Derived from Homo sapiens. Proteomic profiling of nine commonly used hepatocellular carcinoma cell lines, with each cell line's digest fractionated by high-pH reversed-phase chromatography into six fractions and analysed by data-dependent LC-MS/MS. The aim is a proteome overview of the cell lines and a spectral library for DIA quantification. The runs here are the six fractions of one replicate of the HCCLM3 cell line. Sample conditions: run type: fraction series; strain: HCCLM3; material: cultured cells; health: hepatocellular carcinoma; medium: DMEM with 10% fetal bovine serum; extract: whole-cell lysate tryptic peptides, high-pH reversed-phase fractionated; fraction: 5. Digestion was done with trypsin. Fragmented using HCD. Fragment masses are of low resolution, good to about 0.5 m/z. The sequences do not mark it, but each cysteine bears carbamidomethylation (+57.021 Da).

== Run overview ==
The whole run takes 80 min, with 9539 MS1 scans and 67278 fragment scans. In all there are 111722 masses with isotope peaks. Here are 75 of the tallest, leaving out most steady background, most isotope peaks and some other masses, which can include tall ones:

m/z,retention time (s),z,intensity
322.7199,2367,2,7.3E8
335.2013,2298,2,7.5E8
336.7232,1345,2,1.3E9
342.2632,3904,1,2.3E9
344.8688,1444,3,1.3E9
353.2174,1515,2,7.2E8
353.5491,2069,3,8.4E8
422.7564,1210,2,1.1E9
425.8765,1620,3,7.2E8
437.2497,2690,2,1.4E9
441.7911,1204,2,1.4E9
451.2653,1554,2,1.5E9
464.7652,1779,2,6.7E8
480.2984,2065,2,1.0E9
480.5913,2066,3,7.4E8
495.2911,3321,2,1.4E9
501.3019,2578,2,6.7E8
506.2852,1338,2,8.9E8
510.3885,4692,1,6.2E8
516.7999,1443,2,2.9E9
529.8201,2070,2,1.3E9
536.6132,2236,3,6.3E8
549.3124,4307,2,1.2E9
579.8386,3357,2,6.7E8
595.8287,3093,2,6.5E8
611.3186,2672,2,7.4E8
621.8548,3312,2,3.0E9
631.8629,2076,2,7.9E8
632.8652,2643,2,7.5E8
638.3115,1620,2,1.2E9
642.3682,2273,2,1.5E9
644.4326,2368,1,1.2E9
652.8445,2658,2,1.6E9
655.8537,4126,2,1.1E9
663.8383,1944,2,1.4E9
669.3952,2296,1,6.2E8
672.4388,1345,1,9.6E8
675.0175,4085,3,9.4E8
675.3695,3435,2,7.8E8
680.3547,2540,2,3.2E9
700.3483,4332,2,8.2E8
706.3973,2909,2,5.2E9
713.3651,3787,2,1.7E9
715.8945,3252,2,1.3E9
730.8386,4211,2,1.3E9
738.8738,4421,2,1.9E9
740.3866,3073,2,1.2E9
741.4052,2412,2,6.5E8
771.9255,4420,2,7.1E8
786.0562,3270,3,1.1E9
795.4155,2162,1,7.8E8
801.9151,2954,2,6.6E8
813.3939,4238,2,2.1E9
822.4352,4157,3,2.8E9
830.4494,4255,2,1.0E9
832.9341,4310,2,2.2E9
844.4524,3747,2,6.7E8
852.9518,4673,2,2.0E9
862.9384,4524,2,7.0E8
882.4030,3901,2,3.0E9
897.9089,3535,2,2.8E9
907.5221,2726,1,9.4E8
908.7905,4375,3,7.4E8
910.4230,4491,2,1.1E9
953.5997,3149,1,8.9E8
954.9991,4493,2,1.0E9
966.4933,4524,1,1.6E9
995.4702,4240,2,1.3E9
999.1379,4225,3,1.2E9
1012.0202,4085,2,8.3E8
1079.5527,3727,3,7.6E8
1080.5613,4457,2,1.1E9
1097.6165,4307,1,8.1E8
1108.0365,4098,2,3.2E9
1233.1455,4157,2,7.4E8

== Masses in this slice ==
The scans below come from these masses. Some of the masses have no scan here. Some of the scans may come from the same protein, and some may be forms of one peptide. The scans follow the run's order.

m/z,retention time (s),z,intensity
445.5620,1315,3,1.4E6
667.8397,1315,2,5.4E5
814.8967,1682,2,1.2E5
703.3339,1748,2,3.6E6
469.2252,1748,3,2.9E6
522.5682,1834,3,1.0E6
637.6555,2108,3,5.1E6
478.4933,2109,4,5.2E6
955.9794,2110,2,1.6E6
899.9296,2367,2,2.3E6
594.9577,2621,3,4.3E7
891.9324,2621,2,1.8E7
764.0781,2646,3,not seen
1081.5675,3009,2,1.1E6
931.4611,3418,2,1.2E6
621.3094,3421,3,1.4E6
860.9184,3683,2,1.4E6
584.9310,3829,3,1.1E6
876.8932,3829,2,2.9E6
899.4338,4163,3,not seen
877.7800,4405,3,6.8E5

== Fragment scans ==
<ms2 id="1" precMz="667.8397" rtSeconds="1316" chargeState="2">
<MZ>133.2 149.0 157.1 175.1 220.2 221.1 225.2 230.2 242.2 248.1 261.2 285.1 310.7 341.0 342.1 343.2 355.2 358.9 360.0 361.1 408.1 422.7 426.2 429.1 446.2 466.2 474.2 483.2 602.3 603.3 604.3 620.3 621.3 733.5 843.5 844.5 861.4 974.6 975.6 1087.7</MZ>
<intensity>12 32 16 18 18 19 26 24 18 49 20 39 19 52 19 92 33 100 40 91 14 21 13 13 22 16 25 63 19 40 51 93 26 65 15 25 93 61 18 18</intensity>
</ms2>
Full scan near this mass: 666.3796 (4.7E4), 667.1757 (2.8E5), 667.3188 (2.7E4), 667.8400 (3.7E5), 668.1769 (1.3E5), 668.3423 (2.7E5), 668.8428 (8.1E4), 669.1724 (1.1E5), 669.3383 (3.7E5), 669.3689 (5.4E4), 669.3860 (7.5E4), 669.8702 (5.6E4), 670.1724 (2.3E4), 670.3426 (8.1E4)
Top hit: CSLIQIHGHNR
Estimated confidence: 99%
From: N-alpha-acetyltransferase 35, NatC auxiliary subunit (NAA35, Q5VZE5)
Labelled peaks:
133.2 a1
157.1 y1-H2O
175.1 y1
220.2 a2
230.2 b2-H2O
248.1 b2
310.7 y5²⁺
343.2 b3-H2O
361.1 b3
408.1 y3-H2O
426.2 y3
446.2 a4
466.2 y4-NH3
474.2 b4
483.2 y4
602.3 b5
603.3 y5-NH3
620.3 y5
621.3 y5 13C
733.5 y6
844.5 y7-NH3
861.4 y7
974.6 y8
975.6 y8 13C
1087.7 y9

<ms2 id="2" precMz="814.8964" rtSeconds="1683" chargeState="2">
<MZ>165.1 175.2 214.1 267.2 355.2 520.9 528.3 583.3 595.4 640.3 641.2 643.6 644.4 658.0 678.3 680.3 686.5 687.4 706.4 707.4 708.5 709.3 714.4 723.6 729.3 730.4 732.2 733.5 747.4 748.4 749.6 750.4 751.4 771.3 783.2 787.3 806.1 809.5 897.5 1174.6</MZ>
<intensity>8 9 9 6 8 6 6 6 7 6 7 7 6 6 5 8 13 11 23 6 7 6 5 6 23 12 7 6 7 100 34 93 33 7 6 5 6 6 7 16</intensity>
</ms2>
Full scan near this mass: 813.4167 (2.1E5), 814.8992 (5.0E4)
Top hit: no peptide assigned

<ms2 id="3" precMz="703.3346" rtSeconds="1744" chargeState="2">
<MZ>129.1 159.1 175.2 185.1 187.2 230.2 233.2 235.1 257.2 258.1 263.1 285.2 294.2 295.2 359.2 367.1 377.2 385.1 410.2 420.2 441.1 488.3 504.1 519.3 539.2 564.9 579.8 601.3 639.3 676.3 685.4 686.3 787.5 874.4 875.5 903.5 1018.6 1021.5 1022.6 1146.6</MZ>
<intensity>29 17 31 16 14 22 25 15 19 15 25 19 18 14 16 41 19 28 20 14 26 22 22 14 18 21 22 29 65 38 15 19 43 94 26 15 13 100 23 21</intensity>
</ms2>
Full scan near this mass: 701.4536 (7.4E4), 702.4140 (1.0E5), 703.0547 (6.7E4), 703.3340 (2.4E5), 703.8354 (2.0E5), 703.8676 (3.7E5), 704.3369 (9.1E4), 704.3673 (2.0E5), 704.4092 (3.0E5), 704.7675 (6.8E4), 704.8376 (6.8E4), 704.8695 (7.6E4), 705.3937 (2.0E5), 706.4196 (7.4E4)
Top hit: CSHFSSVLAQNR
Estimated confidence: 99%
From: Ribonuclease inhibitor (RNH1, P13489)
Labelled peaks:
175.2 y1
230.2 b2-H2O
367.1 b3-H2O
385.1 b3
488.3 y4
504.1 a4
579.8 y10²⁺
601.3 y5 or b5-H2O
787.5 y7
874.4 y8
875.5 y8 13C
1021.5 y9
1022.6 y9 13C

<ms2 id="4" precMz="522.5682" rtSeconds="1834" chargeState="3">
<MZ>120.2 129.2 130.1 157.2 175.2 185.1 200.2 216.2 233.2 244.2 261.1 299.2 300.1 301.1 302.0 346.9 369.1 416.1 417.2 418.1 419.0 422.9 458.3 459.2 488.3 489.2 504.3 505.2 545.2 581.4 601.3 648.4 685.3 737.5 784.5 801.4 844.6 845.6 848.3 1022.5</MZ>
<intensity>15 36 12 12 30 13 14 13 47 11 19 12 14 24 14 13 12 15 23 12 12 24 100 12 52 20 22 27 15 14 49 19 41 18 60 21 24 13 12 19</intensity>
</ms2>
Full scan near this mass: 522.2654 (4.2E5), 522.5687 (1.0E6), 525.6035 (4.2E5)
Compared with scan 3, the neutral mass is about 160.03 Da heavier. Recurring here: that scan's y1 and y4. Shifted by that mass: that scan's b3 to 545.2 (b4 here).
Top hit: CCSHFSSVLAQNR
Estimated confidence: 99%
From: Ribonuclease inhibitor (RNH1, P13489)
Labelled peaks:
120.2 Imm-F
157.2 y1-H2O
175.2 y1
301.1 y5²⁺
346.9 b5²⁺
416.1 y11³⁺
417.2 y3
488.3 y4
489.2 y4 13C
545.2 b4
601.3 y5
848.3 b7-H2O

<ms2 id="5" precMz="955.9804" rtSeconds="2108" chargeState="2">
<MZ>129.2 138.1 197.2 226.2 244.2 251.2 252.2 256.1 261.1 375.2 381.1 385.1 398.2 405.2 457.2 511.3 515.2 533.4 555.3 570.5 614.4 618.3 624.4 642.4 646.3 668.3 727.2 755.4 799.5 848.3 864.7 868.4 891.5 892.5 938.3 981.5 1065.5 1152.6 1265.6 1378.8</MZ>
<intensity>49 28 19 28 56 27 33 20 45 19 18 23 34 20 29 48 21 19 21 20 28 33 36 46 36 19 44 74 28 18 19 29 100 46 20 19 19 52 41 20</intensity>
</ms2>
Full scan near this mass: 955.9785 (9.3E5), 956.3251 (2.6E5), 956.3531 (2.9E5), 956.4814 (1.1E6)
Top hit: KDSAMLLSGCSHLLHNK
Estimated confidence: 99%
From: UDP-glucuronosyltransferase 1A1 (UGT1A1, P22309)
Labelled peaks:
129.2 y1-H2O
226.2 b2-H2O
244.2 b2
261.1 y2
381.1 y3-NH3
385.1 b4-NH3
398.2 y3
511.3 y4
515.2 b5-H2O
533.4 b5 or y9²⁺
618.3 a6
624.4 y5
646.3 b6
755.4 y13²⁺
848.3 y7
1065.5 y9
1152.6 y10
1265.6 y11
1378.8 y12

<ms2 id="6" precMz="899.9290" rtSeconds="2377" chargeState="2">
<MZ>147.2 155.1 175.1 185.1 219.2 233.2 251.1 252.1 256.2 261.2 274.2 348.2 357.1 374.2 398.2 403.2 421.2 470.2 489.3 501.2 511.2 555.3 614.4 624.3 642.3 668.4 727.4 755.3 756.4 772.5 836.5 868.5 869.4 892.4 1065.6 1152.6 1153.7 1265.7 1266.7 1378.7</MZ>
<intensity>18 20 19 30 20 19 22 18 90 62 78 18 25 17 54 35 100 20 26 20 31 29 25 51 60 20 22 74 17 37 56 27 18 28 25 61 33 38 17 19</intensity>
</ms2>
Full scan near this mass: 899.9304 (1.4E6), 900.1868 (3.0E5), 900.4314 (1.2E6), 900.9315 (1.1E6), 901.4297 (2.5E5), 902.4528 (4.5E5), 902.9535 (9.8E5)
Relative to scan 5, this peptide measures about 112.10 Da lighter. Recurring here: scan 5's y2, y3, y4, y5, y9, y10, y11 and y12.
Top hit: DSAM(+15.99)LLSGCSHLLHNK
Estimated confidence: 99%
From: UDP-glucuronosyltransferase 1A1 (UGT1A1, P22309)
Labelled peaks:
147.2 y1
175.1 a2
185.1 b2-H2O
256.2 b3-H2O
261.2 y2
274.2 b3
398.2 y3
403.2 b4-H2O
421.2 b4
511.2 y4
624.3 y5
1065.6 y9
1152.6 y10
1153.7 y10 13C
1265.7 y11
1266.7 y11 13C
1378.7 y12

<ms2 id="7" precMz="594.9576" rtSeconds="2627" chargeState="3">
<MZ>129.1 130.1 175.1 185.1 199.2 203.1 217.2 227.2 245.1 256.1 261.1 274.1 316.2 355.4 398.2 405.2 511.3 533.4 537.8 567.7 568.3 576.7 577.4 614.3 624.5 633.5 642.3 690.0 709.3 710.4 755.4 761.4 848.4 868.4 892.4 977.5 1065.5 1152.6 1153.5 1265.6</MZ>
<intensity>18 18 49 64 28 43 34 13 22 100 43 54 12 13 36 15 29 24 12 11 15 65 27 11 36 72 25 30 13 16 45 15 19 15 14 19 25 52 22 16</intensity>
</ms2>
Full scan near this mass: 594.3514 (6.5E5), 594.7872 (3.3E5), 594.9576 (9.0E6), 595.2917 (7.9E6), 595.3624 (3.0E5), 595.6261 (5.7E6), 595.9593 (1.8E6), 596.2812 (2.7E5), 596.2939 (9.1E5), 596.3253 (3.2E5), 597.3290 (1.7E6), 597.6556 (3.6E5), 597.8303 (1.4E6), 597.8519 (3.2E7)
Against scan 6, this peptide measures about 15.99 Da lighter. Recurring here: scan 6's b3, y2, y3, y4, y5, y9, y10 and y11. Moved by the same mass: that scan's b4 to 405.2.
Top hit: DSAMLLSGCSHLLHNK
Estimated confidence: 99%
From: UDP-glucuronosyltransferase 1A1 (UGT1A1, P22309)
Labelled peaks:
129.1 y1-H2O
175.1 a2
185.1 b2-H2O
203.1 b2
256.1 b3-H2O or y4²⁺
261.1 y2
274.1 b3
316.2 b6²⁺
398.2 y3
405.2 b4
511.3 y4
533.4 y9²⁺
576.7 y10²⁺
624.5 y5
633.5 y11²⁺
690.0 y12²⁺
755.4 y13²⁺
761.4 y6
848.4 y7
1065.5 y9
1152.6 y10
1153.5 y10 13C
1265.6 y11

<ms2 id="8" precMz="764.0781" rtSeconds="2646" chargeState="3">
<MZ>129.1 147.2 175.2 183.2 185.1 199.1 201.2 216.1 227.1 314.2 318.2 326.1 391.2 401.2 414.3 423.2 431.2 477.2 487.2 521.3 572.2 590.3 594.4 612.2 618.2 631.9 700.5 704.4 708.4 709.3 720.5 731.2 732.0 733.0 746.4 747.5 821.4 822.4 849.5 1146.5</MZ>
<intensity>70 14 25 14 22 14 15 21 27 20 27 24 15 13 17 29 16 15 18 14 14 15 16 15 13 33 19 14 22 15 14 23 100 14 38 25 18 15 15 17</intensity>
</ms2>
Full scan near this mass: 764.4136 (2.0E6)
Top hit: KTVLSKPTDSSPEVINYLGNK
Estimated confidence: 90%
From: Serine/threonine-protein kinase SMG1 (SMG1, Q96Q15)
Labelled peaks:
129.1 y1-H2O
147.2 y1
216.1 y4²⁺
318.2 y3
414.3 y4-NH3 or a4
431.2 y4
594.4 y5
708.4 y6
821.4 y7
1146.5 y10

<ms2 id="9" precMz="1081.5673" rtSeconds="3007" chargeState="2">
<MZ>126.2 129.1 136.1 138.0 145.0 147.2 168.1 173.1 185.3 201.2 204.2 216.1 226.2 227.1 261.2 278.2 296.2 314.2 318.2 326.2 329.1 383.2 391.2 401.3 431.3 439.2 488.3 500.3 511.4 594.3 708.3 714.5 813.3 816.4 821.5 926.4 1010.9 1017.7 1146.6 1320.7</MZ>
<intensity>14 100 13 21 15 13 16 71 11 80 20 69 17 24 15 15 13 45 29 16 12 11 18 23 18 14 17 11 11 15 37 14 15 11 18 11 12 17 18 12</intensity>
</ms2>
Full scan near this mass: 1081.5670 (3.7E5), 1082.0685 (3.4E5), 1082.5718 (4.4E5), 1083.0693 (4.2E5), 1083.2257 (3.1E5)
Against scan 8, this peptide measures about 128.09 Da lighter. Shared peaks include that scan's y1, y3, y4, y5, y6, y7 and y10.
Top hit: TVLSKPTDSSPEVINYLGNK
Estimated confidence: 99%
From: Serine/threonine-protein kinase SMG1 (SMG1, Q96Q15)
Labelled peaks:
129.1 y1-H2O
136.1 Imm-Y
147.2 y1
173.1 a2
201.2 b2
261.2 y2
296.2 b3-H2O
314.2 b3
318.2 y3
383.2 b4-H2O
401.3 b4
431.3 y4
511.4 b5-H2O
594.3 y5
708.3 y6
821.5 y7
1146.6 y10
1320.7 y12

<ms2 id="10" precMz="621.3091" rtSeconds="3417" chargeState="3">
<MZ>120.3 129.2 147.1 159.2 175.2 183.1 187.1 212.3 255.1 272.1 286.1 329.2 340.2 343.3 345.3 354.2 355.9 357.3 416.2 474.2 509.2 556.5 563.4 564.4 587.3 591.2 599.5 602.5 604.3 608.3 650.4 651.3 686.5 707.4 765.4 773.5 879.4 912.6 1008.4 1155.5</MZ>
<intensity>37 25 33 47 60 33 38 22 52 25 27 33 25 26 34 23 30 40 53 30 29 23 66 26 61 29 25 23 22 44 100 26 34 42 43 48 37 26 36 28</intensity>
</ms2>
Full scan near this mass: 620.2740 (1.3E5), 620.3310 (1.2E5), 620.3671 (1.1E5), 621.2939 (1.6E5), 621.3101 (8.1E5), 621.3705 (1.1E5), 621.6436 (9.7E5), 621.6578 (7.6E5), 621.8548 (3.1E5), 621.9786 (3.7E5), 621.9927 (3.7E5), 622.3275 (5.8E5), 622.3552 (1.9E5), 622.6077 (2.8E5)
Top hit: VSLGHNVFENDSFLQR
Estimated confidence: 99%
From: UDP-glucuronosyltransferase 1A1 (UGT1A1, P22309)
Labelled peaks:
120.3 Imm-F
159.2 a2
175.2 y1
187.1 b2
272.1 a3
286.1 y2-NH3
340.2 b4-NH3
354.2 b7²⁺
357.3 b4
416.2 y3
563.4 y4
564.4 y4 13C
608.3 b6
650.4 y5
651.3 y5 13C
707.4 b7
765.4 y6
879.4 y7
1008.4 y8
1155.5 y9

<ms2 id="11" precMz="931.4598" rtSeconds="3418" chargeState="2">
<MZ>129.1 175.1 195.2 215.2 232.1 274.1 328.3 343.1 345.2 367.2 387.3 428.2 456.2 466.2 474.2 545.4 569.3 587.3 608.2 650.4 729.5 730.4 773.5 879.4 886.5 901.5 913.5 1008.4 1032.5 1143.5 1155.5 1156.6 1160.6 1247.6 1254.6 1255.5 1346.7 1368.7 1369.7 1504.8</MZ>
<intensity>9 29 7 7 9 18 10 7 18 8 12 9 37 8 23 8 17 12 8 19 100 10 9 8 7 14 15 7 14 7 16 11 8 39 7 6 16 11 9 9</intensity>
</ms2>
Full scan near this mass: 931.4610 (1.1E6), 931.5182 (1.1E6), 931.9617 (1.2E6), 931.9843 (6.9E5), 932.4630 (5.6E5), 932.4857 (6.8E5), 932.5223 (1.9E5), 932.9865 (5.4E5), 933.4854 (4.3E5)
Same neutral mass as scan 10, at another charge and at about the same time. Shared peaks include that scan's b6, y1, y5, y7, y8 and y9.
Top hit: VSLGHNVFENDSFLQR
Estimated confidence: 90%
From: UDP-glucuronosyltransferase 1A1 (UGT1A1, P22309)
Labelled peaks:
175.1 y1
466.2 a5
545.4 y4-H2O
569.3 y9-H2O²⁺
608.2 b6
650.4 y5
879.4 y7
1008.4 y8
1155.5 y9
1156.6 y9 13C
1254.6 y10
1255.5 y10 13C
1368.7 y11
1369.7 y11 13C

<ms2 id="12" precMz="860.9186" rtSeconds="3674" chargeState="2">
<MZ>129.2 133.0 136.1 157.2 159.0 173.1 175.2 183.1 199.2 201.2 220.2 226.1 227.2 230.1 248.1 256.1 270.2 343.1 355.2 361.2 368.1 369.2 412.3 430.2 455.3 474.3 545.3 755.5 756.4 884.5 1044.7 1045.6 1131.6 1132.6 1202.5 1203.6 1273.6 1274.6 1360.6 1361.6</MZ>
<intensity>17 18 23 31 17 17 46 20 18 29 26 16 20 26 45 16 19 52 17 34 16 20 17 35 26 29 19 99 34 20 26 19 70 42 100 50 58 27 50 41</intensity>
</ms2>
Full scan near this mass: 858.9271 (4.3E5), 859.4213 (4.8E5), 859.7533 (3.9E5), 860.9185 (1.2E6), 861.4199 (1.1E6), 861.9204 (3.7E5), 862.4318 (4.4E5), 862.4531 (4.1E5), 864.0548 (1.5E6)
Top hit: CSLSAASCEPLASVLR
Estimated confidence: 99%
From: Ribonuclease inhibitor (RNH1, P13489)
Labelled peaks:
133.0 a1
157.2 y1-H2O
175.2 y1
220.2 a2
230.1 b2-H2O
248.1 b2
270.2 y2-H2O
343.1 b3-H2O
361.2 b3
369.2 y3-H2O
430.2 b4-H2O
474.3 y4
545.3 y5
755.5 y7
756.4 y7 13C
884.5 y8
1044.7 y9
1045.6 y9 13C
1131.6 y10
1132.6 y10 13C
1202.5 y11
1203.6 y11 13C
1273.6 y12
1274.6 y12 13C
1360.6 y13
1361.6 y13 13C

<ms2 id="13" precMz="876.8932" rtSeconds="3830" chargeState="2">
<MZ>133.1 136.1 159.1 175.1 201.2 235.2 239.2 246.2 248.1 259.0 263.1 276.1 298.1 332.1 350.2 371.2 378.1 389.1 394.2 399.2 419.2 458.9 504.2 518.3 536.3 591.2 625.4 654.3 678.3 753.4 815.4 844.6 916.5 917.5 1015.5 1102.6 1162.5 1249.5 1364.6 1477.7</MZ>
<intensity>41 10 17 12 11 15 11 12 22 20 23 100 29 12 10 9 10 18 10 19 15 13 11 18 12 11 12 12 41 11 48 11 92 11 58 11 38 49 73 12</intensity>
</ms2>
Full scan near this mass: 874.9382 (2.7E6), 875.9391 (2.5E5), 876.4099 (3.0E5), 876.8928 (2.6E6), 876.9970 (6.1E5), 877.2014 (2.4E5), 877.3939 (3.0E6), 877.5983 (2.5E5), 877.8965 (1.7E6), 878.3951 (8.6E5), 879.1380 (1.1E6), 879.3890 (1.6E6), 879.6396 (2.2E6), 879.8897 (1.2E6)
Top hit: DCIDSFVTHCVRPF
Estimated confidence: 99%
From: N-alpha-acetyltransferase 35, NatC auxiliary subunit (NAA35, Q5VZE5)
Labelled peaks:
248.1 a2
259.0 b2-NH3
263.1 y2
276.1 b2
371.2 b3-H2O
389.1 b3
419.2 y3
458.9 y7²⁺
504.2 b4
518.3 y4
591.2 b5
625.4 y10²⁺
678.3 y5
815.4 y6
916.5 y7
917.5 y7 13C
1015.5 y8
1162.5 y9
1249.5 y10
1364.6 y11
1477.7 y12

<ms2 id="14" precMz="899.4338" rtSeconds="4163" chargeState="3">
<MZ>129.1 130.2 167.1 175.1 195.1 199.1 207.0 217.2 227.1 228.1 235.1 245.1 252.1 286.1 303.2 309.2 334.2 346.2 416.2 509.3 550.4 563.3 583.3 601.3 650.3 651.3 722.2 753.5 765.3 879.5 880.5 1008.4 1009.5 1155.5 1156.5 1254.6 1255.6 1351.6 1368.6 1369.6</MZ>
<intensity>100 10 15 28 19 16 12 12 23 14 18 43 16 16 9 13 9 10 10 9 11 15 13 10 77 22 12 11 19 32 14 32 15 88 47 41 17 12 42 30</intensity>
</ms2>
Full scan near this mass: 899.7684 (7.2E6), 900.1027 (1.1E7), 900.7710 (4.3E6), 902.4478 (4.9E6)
Compared with scan 10, the neutral mass is about 834.37 Da heavier. The peaks in common include scan 10's y1, y3, y4, y5, y6, y7, y8 and y9.
Top hit: EDVKESFVSLGHNVFENDSFLQR
Estimated confidence: 99%
From: UDP-glucuronosyltransferase 1A1 (UGT1A1, P22309)
Labelled peaks:
175.1 y1
227.1 b2-H2O
245.1 b2
286.1 y2-NH3
303.2 y2
416.2 y3
563.3 y4
583.3 b5-H2O
601.3 b5
650.3 y5
651.3 y5 13C
722.2 b13²⁺
753.5 y12²⁺
765.3 y6
879.5 y7
880.5 y7 13C
1008.4 y8
1009.5 y8 13C
1155.5 y9
1156.5 y9 13C
1254.6 y10
1255.6 y10 13C
1351.6 y11-NH3
1368.6 y11
1369.6 y11 13C

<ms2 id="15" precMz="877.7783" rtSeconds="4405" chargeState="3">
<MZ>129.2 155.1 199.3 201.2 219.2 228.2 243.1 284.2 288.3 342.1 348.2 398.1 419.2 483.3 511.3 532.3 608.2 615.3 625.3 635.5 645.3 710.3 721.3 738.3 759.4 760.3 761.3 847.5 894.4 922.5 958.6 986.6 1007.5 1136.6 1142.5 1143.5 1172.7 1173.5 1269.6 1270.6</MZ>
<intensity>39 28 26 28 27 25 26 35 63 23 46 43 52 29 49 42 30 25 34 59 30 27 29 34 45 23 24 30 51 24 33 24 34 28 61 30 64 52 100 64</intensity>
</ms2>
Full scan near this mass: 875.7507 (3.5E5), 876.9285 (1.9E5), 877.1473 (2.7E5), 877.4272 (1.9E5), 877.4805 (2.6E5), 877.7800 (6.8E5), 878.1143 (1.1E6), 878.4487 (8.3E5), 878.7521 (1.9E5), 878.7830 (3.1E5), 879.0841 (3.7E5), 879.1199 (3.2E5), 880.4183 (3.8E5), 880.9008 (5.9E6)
Top hit: FVECTEQLELLPGENINLLAGGSK
Estimated confidence: 90%
From: Serine/threonine-protein kinase SMG1 (SMG1, Q96Q15)
Labelled peaks:
219.2 a2
348.2 y4
419.2 y5
532.3 y6
635.5 y13²⁺
645.3 y7
721.3 b12-H2O²⁺
759.4 y8
760.3 y8 13C
894.4 b7
986.6 y10
1007.5 b8
1136.6 b9
1142.5 b20²⁺
1172.7 y12
1269.6 y13
1270.6 y13 13C

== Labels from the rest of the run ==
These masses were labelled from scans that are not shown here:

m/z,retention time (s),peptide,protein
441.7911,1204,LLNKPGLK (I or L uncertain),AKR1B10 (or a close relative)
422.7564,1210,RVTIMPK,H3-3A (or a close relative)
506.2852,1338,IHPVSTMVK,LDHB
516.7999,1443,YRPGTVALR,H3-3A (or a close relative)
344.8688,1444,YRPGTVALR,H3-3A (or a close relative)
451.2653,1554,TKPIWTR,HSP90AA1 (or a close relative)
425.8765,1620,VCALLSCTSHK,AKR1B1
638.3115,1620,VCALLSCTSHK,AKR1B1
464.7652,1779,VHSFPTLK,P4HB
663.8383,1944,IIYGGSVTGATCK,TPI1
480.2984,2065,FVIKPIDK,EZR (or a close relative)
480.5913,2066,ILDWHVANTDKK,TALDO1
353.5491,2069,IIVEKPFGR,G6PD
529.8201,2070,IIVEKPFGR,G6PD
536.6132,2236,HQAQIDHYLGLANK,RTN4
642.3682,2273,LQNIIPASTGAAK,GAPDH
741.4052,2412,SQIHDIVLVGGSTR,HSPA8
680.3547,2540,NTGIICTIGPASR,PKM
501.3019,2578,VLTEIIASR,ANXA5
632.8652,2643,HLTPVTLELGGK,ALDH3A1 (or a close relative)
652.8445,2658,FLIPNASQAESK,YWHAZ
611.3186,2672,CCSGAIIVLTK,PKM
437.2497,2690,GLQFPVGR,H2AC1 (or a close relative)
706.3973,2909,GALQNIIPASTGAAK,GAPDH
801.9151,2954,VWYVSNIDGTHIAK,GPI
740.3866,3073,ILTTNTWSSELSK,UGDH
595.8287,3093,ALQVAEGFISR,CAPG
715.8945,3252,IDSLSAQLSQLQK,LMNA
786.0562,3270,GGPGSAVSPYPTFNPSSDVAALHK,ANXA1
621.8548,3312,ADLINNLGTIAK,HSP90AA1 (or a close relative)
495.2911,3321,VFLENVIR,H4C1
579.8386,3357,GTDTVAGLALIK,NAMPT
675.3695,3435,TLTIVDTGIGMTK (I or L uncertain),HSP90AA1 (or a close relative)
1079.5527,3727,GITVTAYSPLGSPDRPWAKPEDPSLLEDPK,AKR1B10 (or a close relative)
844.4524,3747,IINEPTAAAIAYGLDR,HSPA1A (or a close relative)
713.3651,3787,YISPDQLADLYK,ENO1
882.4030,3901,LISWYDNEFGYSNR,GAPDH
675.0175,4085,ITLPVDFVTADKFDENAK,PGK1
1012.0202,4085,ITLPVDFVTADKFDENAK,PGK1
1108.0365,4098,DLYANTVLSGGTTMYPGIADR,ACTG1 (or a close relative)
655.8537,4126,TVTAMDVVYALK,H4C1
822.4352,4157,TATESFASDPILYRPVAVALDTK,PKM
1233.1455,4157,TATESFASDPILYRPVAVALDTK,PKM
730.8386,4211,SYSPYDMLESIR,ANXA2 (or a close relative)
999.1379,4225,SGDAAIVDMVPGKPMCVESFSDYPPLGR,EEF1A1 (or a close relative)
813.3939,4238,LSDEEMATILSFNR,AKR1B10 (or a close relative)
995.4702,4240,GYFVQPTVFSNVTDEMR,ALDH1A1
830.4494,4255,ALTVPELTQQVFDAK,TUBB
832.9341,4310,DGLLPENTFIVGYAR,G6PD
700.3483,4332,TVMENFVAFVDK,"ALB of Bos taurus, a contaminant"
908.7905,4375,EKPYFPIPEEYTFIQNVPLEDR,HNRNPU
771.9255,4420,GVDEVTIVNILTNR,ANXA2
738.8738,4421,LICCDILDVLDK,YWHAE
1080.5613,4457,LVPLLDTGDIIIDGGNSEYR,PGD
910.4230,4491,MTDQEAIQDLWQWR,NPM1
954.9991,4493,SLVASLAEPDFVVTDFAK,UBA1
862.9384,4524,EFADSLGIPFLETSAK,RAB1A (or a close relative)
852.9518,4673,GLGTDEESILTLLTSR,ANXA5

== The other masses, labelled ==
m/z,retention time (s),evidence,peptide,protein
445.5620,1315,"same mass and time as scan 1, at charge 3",CSLIQIHGHNR,NAA35
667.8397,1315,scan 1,CSLIQIHGHNR,NAA35
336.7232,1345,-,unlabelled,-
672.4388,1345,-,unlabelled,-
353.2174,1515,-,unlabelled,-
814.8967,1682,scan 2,unlabelled,-
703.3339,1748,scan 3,CSHFSSVLAQNR,RNH1
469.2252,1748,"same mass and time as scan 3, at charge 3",CSHFSSVLAQNR,RNH1
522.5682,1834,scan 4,CCSHFSSVLAQNR,RNH1
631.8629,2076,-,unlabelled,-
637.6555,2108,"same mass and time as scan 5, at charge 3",KDSAMLLSGCSHLLHNK,UGT1A1
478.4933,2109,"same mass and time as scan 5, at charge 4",KDSAMLLSGCSHLLHNK,UGT1A1
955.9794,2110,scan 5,KDSAMLLSGCSHLLHNK,UGT1A1
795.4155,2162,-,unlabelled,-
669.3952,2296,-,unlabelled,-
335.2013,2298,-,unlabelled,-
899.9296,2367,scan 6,DSAM(+15.99)LLSGCSHLLHNK,UGT1A1
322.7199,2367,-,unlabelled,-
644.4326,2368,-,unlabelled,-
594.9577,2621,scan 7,DSAMLLSGCSHLLHNK,UGT1A1
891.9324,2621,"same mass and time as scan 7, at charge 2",DSAMLLSGCSHLLHNK,UGT1A1
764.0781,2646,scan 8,KTVLSKPTDSSPEVINYLGNK,SMG1
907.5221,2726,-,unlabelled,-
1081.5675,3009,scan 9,TVLSKPTDSSPEVINYLGNK,SMG1
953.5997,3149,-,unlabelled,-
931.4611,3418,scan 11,VSLGHNVFENDSFLQR,UGT1A1
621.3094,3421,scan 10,VSLGHNVFENDSFLQR,UGT1A1
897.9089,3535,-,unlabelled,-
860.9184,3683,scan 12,CSLSAASCEPLASVLR,RNH1
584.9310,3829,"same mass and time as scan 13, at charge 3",DCIDSFVTHCVRPF,NAA35
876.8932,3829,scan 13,DCIDSFVTHCVRPF,NAA35
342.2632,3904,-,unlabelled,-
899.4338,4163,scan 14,EDVKESFVSLGHNVFENDSFLQR,UGT1A1
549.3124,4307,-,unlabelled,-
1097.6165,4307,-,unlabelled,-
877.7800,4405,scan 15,FVECTEQLELLPGENINLLAGGSK,SMG1
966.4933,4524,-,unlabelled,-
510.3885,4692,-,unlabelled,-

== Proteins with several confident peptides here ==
- Scans 1 and 13: 2 peptides of N-alpha-acetyltransferase 35, NatC auxiliary subunit (NAA35, Q5VZE5). These scans cover residues 419-443 of its 725 residues.
- Scans 3, 4 and 12: 3 peptides of Ribonuclease inhibitor (RNH1, P13489). These scans cover residues 152-167 and 329-341 of its 461 residues.
- Scans 5, 6, 7, 10, 11 and 14: 4 peptides of UDP-glucuronosyltransferase 1A1 (UGT1A1, P22309). These scans cover residues 86-108 and 118-134 of its 533 residues.
- Scans 8, 9 and 15: 3 peptides of Serine/threonine-protein kinase SMG1 (SMG1, Q96Q15). These scans cover residues 1169-1189 and 1242-1265 of its 3661 residues.